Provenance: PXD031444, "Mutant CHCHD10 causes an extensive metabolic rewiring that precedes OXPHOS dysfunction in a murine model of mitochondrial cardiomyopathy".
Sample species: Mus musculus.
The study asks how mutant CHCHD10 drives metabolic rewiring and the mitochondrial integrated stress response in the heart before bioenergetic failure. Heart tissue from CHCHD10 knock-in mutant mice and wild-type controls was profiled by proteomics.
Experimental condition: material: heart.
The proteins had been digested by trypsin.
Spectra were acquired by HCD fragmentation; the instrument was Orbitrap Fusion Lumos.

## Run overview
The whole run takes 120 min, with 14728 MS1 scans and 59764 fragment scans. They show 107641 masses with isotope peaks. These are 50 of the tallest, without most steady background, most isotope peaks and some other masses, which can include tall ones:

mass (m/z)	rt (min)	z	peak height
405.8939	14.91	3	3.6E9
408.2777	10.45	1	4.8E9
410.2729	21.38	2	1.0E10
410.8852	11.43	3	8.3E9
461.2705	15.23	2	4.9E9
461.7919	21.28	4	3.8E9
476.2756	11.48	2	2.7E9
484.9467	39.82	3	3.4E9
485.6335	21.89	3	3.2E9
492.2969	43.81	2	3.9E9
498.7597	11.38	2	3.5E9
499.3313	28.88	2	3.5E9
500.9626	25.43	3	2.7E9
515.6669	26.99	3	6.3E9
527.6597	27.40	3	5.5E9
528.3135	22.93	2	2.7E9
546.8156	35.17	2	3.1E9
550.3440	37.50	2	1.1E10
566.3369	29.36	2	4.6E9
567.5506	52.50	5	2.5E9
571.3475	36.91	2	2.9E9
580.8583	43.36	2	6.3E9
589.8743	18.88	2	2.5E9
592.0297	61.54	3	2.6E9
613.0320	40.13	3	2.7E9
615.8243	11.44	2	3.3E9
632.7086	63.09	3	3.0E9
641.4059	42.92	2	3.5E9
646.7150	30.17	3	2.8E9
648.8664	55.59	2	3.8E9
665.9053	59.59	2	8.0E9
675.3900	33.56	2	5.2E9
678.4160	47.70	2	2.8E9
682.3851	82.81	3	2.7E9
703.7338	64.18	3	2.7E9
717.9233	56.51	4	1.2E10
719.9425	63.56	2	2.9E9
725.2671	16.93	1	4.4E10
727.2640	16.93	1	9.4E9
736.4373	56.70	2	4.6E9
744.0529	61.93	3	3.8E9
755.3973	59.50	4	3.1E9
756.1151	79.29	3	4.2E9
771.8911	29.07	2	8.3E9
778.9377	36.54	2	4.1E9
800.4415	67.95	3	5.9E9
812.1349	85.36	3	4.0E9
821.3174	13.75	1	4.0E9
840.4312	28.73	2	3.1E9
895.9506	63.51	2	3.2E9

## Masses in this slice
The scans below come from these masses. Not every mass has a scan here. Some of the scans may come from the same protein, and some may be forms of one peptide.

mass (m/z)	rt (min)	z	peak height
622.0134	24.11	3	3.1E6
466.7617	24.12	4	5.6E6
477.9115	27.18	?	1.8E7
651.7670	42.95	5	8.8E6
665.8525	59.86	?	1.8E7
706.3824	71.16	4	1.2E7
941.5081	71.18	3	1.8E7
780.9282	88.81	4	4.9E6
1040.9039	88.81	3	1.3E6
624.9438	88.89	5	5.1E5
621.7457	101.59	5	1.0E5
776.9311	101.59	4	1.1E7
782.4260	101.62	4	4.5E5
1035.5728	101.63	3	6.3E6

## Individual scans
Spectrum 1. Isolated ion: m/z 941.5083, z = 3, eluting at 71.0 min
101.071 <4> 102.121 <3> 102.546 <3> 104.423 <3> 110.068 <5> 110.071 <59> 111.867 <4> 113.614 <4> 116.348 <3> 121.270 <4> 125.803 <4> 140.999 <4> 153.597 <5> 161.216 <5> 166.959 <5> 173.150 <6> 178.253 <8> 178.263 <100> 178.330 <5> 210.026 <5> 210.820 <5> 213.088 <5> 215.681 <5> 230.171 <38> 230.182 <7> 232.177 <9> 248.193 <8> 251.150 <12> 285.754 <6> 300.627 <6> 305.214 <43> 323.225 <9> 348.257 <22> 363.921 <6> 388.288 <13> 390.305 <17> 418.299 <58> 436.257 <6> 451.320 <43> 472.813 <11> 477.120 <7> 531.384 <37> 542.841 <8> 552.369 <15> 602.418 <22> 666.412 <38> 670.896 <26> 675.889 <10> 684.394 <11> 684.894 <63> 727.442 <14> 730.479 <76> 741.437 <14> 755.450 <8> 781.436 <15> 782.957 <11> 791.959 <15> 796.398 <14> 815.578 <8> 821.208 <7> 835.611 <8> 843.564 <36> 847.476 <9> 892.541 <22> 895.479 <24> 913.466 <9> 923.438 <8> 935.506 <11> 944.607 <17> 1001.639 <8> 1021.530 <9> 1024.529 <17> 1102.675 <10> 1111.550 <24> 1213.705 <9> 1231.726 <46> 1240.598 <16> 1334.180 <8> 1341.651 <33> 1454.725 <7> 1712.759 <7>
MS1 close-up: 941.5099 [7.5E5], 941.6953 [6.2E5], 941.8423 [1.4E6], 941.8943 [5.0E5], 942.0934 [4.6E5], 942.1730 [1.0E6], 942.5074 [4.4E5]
Peak labels: 451.32 -> y1; 552.37 -> y2; 666.41 -> y3; 781.44 -> y4; 895.48 -> y5; 1024.53 -> y6; 1111.55 -> y7; 1240.60 -> y8; 1341.65 -> y9; 1454.73 -> y10; 796.40 -> y11 2+; 418.30 -> b1; 531.38 -> b2; 602.42 -> b3; 730.48 -> b4; 843.56 -> b5; 944.61 -> b6; 1001.64 -> b7; 1102.68 -> b8; 1231.73 -> b9; 684.89 -> b10 2+; 741.44 -> b11 2+; 791.96 -> b12 2+; 1021.53 -> b16 2+; 1213.71 -> b9-H2O; 675.89 -> b10-H2O 2+; 782.96 -> b12-H2O 2+; 847.48 -> b13-H2O 2+; 390.31 -> a1; 935.51 -> parent-H2O 3+; 251.15 -> internal HL; 101.07 -> immonium Q; 110.07 -> immonium H; 305.21 -> cleaved tag
Sequence: [+304.2071]-ILAQITGTEHLTESENDNTK[+304.2071]
Estimated confidence: secure

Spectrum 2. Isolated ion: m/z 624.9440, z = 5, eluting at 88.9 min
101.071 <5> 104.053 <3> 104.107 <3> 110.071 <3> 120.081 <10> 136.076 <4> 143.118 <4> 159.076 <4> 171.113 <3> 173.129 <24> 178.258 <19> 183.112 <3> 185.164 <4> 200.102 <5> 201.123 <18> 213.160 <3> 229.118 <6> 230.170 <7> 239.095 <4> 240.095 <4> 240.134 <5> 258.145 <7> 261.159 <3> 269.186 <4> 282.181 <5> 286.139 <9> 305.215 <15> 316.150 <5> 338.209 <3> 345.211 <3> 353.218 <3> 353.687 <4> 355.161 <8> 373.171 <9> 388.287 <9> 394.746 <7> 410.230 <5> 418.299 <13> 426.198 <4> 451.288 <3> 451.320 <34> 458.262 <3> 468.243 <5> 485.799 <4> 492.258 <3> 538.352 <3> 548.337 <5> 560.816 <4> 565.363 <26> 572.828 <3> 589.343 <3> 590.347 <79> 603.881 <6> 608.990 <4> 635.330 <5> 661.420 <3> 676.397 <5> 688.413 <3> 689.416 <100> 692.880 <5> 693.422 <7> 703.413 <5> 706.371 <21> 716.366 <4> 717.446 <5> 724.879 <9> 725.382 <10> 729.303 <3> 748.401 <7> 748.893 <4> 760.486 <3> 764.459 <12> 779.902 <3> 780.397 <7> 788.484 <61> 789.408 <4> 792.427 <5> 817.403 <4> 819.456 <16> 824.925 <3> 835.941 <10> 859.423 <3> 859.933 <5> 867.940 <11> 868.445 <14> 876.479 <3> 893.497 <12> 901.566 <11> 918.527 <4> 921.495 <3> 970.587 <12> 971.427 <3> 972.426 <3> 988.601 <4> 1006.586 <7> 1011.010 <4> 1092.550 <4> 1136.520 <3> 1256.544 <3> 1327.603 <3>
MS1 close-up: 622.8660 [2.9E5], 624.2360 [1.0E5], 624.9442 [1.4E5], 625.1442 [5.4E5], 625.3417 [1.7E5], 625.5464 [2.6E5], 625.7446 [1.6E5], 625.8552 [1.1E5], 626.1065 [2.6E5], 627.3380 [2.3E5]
Peak labels: 451.32 -> y1; 565.36 -> y2; 693.42 -> y3; 764.46 -> y4; 893.50 -> y5; 1006.59 -> y6; 724.88 -> y10 2+; 867.94 -> y13 2+; 418.30 -> b1; 590.35 -> b3; 689.42 -> b4; 788.48 -> b5; 901.57 -> b6; 988.60 -> b7; 548.34 -> y2-NH3; 676.40 -> y3-NH3; 876.48 -> y5-NH3; 692.88 -> y10-CH4SO 2+; 716.37 -> y10-NH3 2+; 779.90 -> y11-H2O 2+; 780.40 -> y11-NH3 2+; 835.94 -> y13-CH4SO 2+; 859.42 -> y13-NH3 2+; 970.59 -> b7-H2O; 661.42 -> a4; 760.49 -> a5; 143.12 -> internal GI-CO; 159.08 -> internal SA; 171.11 -> internal GI; 173.13 -> internal LS-CO; 183.11 -> internal LS-H2O; 185.16 -> internal VL-CO; 200.10 -> internal AQ; 201.12 -> internal LS; 213.16 -> internal VL; 229.12 -> internal ID; 240.13 -> internal GIS-H2O; 258.15 -> internal GIS; 286.14 -> internal IDG; 316.15 -> internal SID; 373.17 -> internal SIDG; 101.07 -> immonium Q; 104.05 -> immonium M; 110.07 -> immonium H; 305.22 -> cleaved tag; 725.38 -> y10 2+ iso1; 868.45 -> y13 2+ iso1
Sequence: [+304.2071]-IGDVVLSIDGISAQGM[+15.9949]THLEAQNK[+304.2071]
Estimated confidence: secure

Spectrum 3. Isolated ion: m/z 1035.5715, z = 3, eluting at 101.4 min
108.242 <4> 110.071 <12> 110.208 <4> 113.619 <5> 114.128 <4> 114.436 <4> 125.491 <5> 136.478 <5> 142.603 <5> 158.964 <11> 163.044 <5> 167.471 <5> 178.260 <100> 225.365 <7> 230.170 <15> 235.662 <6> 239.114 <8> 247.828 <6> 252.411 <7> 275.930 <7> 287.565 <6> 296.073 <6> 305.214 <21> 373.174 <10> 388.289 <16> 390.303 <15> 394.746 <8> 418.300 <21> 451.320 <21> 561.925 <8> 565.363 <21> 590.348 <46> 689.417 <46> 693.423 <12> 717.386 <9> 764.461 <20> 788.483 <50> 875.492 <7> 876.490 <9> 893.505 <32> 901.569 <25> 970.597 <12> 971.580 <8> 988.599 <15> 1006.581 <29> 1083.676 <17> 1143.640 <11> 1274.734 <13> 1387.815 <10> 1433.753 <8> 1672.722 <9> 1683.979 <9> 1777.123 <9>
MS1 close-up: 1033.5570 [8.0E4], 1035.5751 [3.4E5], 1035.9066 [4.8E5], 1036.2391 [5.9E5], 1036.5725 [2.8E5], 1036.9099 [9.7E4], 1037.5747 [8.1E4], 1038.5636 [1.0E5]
Compared with scan 2, this peptide measures about 15.99 Da lighter. The peaks in common include that scan's b6, b7, y1, y2, y3, y4, y5 and y6.
Peak labels: 451.32 -> y1; 565.36 -> y2; 693.42 -> y3; 764.46 -> y4; 893.51 -> y5; 1006.58 -> y6; 1143.64 -> y7; 418.30 -> b1; 590.35 -> b3; 689.42 -> b4; 788.48 -> b5; 901.57 -> b6; 988.60 -> b7; 875.49 -> y5-H2O; 970.60 -> b7-H2O; 1083.68 -> b8-H2O; 390.30 -> a1; 239.11 -> internal TH; 373.17 -> internal SIDG; 110.07 -> immonium H; 305.21 -> cleaved tag
Sequence: [+304.2071]-IGDVVLSIDGISAQGMTHLEAQNK[+304.2071]
Estimated confidence: secure

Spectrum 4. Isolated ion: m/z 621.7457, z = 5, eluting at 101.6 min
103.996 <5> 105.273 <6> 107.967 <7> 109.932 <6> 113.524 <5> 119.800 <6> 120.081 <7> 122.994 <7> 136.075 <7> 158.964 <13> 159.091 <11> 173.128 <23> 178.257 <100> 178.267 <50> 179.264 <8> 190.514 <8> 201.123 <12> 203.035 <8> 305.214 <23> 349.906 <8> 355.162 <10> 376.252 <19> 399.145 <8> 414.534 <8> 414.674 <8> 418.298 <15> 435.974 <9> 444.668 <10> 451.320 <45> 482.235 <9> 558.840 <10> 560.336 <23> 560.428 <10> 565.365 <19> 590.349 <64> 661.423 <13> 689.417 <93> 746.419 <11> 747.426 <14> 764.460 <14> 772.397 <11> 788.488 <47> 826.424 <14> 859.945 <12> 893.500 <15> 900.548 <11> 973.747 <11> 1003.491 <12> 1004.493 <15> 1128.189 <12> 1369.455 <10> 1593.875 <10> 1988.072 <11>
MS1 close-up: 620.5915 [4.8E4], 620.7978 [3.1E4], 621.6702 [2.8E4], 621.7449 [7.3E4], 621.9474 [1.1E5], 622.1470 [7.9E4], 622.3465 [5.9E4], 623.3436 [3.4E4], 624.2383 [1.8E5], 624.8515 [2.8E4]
Same neutral mass as scan 3, at another charge and at about the same time. Recurring here: scan 3's b1, b3, b4, b5, y1, y2, y4 and y5.
Peak labels: 451.32 -> y1; 565.37 -> y2; 764.46 -> y4; 893.50 -> y5; 859.95 -> y13 2+; 418.30 -> b1; 590.35 -> b3; 689.42 -> b4; 788.49 -> b5; 747.43 -> y4-NH3; 772.40 -> y11-NH3 2+; 661.42 -> a4; 305.21 -> cleaved tag
Sequence: [+304.2071]-IGDVVLSIDGISAQGMTHLEAQNK[+304.2071]
Estimated confidence: probable

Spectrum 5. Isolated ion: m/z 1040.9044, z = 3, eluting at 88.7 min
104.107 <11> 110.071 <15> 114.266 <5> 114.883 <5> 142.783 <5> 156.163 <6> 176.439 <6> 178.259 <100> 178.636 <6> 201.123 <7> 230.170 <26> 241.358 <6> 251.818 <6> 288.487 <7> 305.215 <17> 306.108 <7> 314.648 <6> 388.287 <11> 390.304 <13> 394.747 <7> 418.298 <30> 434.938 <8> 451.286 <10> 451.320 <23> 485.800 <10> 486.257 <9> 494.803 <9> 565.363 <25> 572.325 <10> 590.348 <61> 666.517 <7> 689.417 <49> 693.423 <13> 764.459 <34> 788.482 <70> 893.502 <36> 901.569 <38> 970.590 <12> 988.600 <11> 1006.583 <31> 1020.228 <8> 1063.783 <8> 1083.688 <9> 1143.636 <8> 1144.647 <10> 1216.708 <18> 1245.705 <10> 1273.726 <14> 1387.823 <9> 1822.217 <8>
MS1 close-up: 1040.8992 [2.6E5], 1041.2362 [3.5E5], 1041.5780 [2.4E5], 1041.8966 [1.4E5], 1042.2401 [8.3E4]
The same neutral mass as scan 2, in a different charge state and at about the same time. Shared peaks include that scan's b6, b7, y1, y2, y3, y4, y5 and y6.
Peak labels: 451.32 -> y1; 565.36 -> y2; 693.42 -> y3; 764.46 -> y4; 893.50 -> y5; 1006.58 -> y6; 1143.64 -> y7; 572.33 -> y7 2+; 418.30 -> b1; 590.35 -> b3; 689.42 -> b4; 788.48 -> b5; 901.57 -> b6; 988.60 -> b7; 1216.71 -> b9; 1273.73 -> b10; 970.59 -> b7-H2O; 390.30 -> a1; 201.12 -> internal LS; 110.07 -> immonium H; 305.22 -> cleaved tag; 1144.65 -> y7 iso1
Sequence: [+304.2071]-IGDVVLSIDGISAQGM[+15.9949]THLEAQNK[+304.2071]
Estimated confidence: secure

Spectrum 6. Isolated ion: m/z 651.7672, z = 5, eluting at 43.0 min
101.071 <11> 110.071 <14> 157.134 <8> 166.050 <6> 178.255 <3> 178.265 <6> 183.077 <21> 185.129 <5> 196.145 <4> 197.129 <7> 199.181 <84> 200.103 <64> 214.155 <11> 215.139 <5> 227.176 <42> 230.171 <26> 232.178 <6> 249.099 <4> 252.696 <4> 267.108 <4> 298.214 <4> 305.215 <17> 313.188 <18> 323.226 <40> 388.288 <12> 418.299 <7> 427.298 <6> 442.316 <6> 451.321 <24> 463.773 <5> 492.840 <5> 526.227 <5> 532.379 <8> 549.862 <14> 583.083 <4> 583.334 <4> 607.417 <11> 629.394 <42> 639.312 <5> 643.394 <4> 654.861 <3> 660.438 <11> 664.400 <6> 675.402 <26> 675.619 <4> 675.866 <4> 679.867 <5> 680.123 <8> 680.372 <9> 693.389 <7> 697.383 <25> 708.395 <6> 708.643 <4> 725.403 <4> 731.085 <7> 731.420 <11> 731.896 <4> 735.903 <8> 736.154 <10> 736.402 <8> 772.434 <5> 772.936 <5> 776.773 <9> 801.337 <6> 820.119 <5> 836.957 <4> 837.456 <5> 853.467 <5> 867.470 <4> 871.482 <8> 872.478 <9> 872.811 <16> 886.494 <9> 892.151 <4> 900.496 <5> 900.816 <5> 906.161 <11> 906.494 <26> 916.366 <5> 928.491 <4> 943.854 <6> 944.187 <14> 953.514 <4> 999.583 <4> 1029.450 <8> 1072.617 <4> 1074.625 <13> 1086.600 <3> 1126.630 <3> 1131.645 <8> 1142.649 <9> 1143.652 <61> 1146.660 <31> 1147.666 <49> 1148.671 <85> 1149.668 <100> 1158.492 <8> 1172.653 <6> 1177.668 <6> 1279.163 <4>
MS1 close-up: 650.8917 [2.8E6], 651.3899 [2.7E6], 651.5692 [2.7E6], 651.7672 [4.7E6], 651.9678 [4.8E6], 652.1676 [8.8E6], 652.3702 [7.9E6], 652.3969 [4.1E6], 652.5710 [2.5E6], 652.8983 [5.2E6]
Peak labels: 451.32 -> y1; 442.32 -> y2 2+; 492.84 -> y3 2+; 549.86 -> y4 2+; 664.40 -> y6 2+; 772.43 -> y8 2+; 836.96 -> y9 2+; 418.30 -> b1; 101.07 -> immonium Q; 110.07 -> immonium H; 305.22 -> cleaved tag; 772.94 -> y8 2+ iso1; 837.46 -> y9 2+ iso1
Sequence: [+304.2071]-ILAQITGTEHLTESENDNTK[+304.2071]K[+304.2071]
Estimated confidence: probable

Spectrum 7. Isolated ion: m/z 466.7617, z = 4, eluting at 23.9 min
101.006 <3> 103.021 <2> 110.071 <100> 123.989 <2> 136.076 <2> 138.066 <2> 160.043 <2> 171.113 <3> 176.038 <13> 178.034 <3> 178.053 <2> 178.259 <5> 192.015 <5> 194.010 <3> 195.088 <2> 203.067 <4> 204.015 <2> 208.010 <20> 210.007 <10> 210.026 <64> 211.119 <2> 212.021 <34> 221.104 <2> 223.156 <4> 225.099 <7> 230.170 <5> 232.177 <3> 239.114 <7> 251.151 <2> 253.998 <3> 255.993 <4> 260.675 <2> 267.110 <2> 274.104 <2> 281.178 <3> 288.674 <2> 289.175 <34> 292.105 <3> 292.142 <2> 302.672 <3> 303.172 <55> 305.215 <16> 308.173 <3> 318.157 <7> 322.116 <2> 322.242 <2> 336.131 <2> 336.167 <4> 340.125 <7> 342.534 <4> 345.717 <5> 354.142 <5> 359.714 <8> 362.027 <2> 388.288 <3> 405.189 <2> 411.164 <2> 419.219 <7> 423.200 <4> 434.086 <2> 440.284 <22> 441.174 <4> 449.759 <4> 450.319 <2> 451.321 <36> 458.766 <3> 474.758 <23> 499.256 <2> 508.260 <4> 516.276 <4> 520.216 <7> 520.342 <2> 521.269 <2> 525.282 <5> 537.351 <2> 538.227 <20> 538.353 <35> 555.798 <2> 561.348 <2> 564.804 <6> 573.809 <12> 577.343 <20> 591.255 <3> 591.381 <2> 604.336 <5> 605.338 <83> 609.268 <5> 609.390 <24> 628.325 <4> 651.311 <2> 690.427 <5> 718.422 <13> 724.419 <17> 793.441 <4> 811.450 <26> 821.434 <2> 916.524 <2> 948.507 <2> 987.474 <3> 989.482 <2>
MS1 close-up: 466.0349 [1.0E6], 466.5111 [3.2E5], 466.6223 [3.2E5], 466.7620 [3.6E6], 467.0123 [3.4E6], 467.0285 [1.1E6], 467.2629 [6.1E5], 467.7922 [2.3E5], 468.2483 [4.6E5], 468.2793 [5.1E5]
Peak labels: 451.32 -> y1; 538.35 -> y2; 609.39 -> y3; 724.42 -> y4; 811.45 -> y5; 948.51 -> y6; 474.76 -> y6 2+; 525.28 -> y7 2+; 573.81 -> y8 2+; 605.34 -> b2; 303.17 -> b2 2+; 718.42 -> b3; 359.71 -> b3 2+; 916.52 -> b5; 458.77 -> b5 2+; 628.33 -> b8 2+; 419.22 -> b8 3+; 520.34 -> y2-H2O; 260.68 -> y2-H2O 2+; 591.38 -> y3-H2O; 793.44 -> y5-H2O; 516.28 -> y7-H2O 2+; 564.80 -> y8-H2O 2+; 449.76 -> b5-H2O 2+; 440.28 -> a1; 577.34 -> a2; 690.43 -> a3; 203.07 -> internal SD; 211.12 -> internal TH-CO; 221.10 -> internal TH-H2O; 223.16 -> internal HI-CO; 225.10 -> internal HS; 239.11 -> internal TH; 251.15 -> internal HI; 274.10 -> internal SDA; 318.16 -> internal PTH-H2O; 322.12 -> internal HSD-H2O; 336.17 -> internal PTH; 340.13 -> internal HSD; 411.16 -> internal HSDA; 423.20 -> internal PTHS; 441.17 -> internal THSD; 538.23 -> internal PTHSD; 609.27 -> internal PTHSDA; 110.07 -> immonium H; 136.08 -> immonium Y; 305.22 -> cleaved tag
Sequence: [+304.2071]-YHIPTHSDASK[+304.2071]
Estimated confidence: secure

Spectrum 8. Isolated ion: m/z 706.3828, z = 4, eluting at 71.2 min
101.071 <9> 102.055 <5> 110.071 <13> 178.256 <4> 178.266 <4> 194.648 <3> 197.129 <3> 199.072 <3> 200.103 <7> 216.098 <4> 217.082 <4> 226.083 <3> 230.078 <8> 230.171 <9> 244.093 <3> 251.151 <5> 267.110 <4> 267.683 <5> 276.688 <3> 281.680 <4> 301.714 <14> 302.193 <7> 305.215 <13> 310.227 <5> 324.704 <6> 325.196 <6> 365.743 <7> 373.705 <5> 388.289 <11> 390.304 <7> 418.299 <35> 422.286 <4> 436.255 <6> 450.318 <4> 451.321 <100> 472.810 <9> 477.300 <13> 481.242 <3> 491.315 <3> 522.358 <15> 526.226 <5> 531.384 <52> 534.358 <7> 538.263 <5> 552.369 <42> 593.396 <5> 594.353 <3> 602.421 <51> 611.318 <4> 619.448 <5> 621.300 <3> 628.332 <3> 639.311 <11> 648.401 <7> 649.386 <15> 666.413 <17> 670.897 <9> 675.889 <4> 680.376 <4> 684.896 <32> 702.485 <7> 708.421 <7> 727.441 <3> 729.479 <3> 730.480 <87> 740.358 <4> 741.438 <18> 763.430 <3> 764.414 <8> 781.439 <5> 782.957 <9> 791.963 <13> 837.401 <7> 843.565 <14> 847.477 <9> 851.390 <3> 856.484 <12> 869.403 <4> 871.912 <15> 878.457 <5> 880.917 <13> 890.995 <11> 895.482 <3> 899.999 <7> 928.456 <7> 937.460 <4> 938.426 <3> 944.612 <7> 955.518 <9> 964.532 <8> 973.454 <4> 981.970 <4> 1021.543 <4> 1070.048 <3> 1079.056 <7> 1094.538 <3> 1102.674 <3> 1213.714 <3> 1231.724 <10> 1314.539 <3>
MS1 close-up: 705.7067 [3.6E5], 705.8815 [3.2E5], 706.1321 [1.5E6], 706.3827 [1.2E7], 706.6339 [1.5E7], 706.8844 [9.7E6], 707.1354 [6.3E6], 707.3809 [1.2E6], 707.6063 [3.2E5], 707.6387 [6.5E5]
Same neutral mass as scan 1, at another charge and at about the same time. Recurring here: scan 1's b11 2+, b12 2+, b16 2+, y1, y2, y3, y4 and y5.
Peak labels: 451.32 -> y1; 552.37 -> y2; 276.69 -> y2 2+; 666.41 -> y3; 781.44 -> y4; 895.48 -> y5; 418.30 -> b1; 531.38 -> b2; 602.42 -> b3; 730.48 -> b4; 843.57 -> b5; 944.61 -> b6; 1102.67 -> b8; 1231.72 -> b9; 684.90 -> b10 2+; 741.44 -> b11 2+; 791.96 -> b12 2+; 856.48 -> b13 2+; 900.00 -> b14 2+; 1021.54 -> b16 2+; 1079.06 -> b17 2+; 534.36 -> y2-H2O; 267.68 -> y2-H2O 2+; 648.40 -> y3-H2O; 649.39 -> y3-NH3; 324.70 -> y3-H2O 2+; 325.20 -> y3-NH3 2+; 763.43 -> y4-H2O; 764.41 -> y4-NH3; 878.46 -> y5-NH3; 1094.54 -> y7-NH3; 981.97 -> y15-NH3 2+; 1213.71 -> b9-H2O; 675.89 -> b10-H2O 2+; 782.96 -> b12-H2O 2+; 847.48 -> b13-H2O 2+; 891.00 -> b14-H2O 2+; 955.52 -> b15-H2O 2+; 1070.05 -> b17-H2O 2+; 390.30 -> a1; 702.49 -> a4; 199.07 -> internal ES-H2O; 200.10 -> internal AQ; 216.10 -> internal NT; 217.08 -> internal ES; 226.08 -> internal EN-H2O; 230.08 -> internal ND; 244.09 -> internal EN; 251.15 -> internal HL; 267.11 -> internal EH; 481.24 -> internal TEHL; 101.07 -> immonium Q; 102.06 -> immonium E; 110.07 -> immonium H; 305.22 -> cleaved tag
Sequence: [+304.2071]-ILAQITGTEHLTESENDNTK[+304.2071]
Estimated confidence: secure

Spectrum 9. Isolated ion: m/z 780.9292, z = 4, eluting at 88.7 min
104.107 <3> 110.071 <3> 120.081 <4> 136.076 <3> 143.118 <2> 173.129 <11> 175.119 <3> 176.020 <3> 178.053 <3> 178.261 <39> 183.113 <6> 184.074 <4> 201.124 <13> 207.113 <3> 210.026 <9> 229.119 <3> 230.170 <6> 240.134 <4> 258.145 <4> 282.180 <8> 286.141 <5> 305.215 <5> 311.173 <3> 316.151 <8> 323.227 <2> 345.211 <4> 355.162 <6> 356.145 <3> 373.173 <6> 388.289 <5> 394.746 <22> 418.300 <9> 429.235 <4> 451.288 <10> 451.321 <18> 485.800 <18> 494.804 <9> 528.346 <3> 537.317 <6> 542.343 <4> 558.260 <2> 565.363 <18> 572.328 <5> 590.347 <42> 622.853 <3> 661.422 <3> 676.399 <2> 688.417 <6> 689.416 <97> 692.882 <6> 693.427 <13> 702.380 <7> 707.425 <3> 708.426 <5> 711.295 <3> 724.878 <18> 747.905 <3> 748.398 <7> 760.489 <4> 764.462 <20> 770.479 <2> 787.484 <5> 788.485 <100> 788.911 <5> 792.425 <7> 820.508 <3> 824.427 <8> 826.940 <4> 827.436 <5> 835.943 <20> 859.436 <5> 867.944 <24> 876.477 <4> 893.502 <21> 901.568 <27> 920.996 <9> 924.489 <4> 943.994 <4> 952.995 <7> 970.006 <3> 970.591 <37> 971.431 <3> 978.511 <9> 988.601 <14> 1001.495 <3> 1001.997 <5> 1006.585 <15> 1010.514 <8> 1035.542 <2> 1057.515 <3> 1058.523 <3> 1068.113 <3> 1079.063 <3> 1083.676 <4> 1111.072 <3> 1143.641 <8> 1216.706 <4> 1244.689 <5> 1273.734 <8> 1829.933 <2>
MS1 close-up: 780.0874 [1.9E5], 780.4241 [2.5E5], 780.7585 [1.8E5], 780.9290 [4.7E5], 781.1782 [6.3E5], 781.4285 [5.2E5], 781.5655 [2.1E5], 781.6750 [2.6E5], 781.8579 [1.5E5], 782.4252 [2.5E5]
Same neutral mass as scan 5, in a different charge state and at about the same time. Recurring here: scan 5's y1, y2, y3, y4, y5, y6, y7 and y7 2+.
Peak labels: 451.32 -> y1; 565.36 -> y2; 693.43 -> y3; 764.46 -> y4; 893.50 -> y5; 1006.59 -> y6; 1143.64 -> y7; 572.33 -> y7 2+; 1244.69 -> y8; 622.85 -> y8 2+; 724.88 -> y10 2+; 788.91 -> y11 2+; 824.43 -> y12 2+; 867.94 -> y13 2+; 924.49 -> y14 2+; 953.00 -> y15 2+; 1010.51 -> y16 2+; 418.30 -> b1; 590.35 -> b3; 689.42 -> b4; 788.49 -> b5; 901.57 -> b6; 988.60 -> b7; 1216.71 -> b9; 1273.73 -> b10; 676.40 -> y3-NH3; 876.48 -> y5-NH3; 692.88 -> y10-CH4SO 2+; 792.43 -> y12-CH4SO 2+; 835.94 -> y13-CH4SO 2+; 859.44 -> y13-NH3 2+; 1829.93 -> y14-H2O; 921.00 -> y15-CH4SO 2+; 943.99 -> y15-H2O 2+; 978.51 -> y16-CH4SO 2+; 1001.50 -> y16-H2O 2+; 1002.00 -> y16-NH3 2+; 770.48 -> b5-H2O; 970.59 -> b7-H2O; 1083.68 -> b8-H2O; 661.42 -> a4; 760.49 -> a5; 173.13 -> internal LS-CO; 183.11 -> internal LS-H2O; 201.12 -> internal LS; 229.12 -> internal ID; 240.13 -> internal GIS-H2O; 258.15 -> internal GIS; 286.14 -> internal IDG; 316.15 -> internal SID; 373.17 -> internal SIDG; 429.24 -> internal LSID; 110.07 -> immonium H; 305.22 -> cleaved tag
Sequence: [+304.2071]-IGDVVLSIDGISAQGM[+15.9949]THLEAQNK[+304.2071]
Estimated confidence: secure

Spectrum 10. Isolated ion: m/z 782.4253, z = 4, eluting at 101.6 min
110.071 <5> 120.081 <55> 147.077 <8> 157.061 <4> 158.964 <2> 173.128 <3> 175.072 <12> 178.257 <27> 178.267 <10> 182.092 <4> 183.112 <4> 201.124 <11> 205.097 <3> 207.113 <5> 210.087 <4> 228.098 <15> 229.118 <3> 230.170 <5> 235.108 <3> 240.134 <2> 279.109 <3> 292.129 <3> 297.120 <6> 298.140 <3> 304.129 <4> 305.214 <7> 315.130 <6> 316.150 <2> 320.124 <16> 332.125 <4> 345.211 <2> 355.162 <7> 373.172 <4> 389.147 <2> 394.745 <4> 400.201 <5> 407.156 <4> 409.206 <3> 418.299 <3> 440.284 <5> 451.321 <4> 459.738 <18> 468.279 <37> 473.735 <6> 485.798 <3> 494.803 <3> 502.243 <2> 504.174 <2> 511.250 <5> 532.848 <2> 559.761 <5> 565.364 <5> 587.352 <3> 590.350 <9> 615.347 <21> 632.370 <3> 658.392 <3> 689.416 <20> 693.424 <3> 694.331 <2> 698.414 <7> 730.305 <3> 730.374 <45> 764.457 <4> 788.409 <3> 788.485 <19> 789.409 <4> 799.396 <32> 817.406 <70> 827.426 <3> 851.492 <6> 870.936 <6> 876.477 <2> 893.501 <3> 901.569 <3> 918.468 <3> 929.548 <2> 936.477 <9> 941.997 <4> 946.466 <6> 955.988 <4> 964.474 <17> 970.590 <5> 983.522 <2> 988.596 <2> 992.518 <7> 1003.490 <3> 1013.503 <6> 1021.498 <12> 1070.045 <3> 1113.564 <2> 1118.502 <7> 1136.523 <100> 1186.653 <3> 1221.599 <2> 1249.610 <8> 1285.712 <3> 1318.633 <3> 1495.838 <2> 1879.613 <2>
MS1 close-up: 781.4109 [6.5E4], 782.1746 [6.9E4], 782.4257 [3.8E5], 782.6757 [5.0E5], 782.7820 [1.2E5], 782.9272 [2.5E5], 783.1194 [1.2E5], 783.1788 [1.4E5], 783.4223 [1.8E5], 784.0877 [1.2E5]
Peak labels: none
Sequence: no peptide assigned

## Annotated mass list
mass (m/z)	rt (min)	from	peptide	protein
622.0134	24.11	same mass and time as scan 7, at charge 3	[+304.2071]-YHIPTHSDASK[+304.2071]	Pdlim5
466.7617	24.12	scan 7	[+304.2071]-YHIPTHSDASK[+304.2071]	Pdlim5
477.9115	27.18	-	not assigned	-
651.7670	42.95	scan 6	[+304.2071]-ILAQITGTEHLTESENDNTK[+304.2071]K[+304.2071]	Pdlim5
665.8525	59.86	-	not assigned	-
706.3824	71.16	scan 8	[+304.2071]-ILAQITGTEHLTESENDNTK[+304.2071]	Pdlim5
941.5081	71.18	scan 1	[+304.2071]-ILAQITGTEHLTESENDNTK[+304.2071]	Pdlim5
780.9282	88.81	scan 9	[+304.2071]-IGDVVLSIDGISAQGM[+15.9949]THLEAQNK[+304.2071]	Pdlim5
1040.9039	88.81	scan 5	[+304.2071]-IGDVVLSIDGISAQGM[+15.9949]THLEAQNK[+304.2071]	Pdlim5
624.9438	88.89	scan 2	[+304.2071]-IGDVVLSIDGISAQGM[+15.9949]THLEAQNK[+304.2071]	Pdlim5
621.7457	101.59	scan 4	[+304.2071]-IGDVVLSIDGISAQGMTHLEAQNK[+304.2071]	Pdlim5
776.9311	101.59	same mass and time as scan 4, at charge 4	[+304.2071]-IGDVVLSIDGISAQGMTHLEAQNK[+304.2071]	Pdlim5
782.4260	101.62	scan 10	not assigned	-
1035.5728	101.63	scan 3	[+304.2071]-IGDVVLSIDGISAQGMTHLEAQNK[+304.2071]	Pdlim5

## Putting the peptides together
- Scans 1, 2, 3, 4, 5, 6, 7, 8 and 9: 4 peptides of ENH isoform 1e (Pdlim5, D9J302). These scans cover residues 46-69, 142-152 and 176-196 of its 614 residues.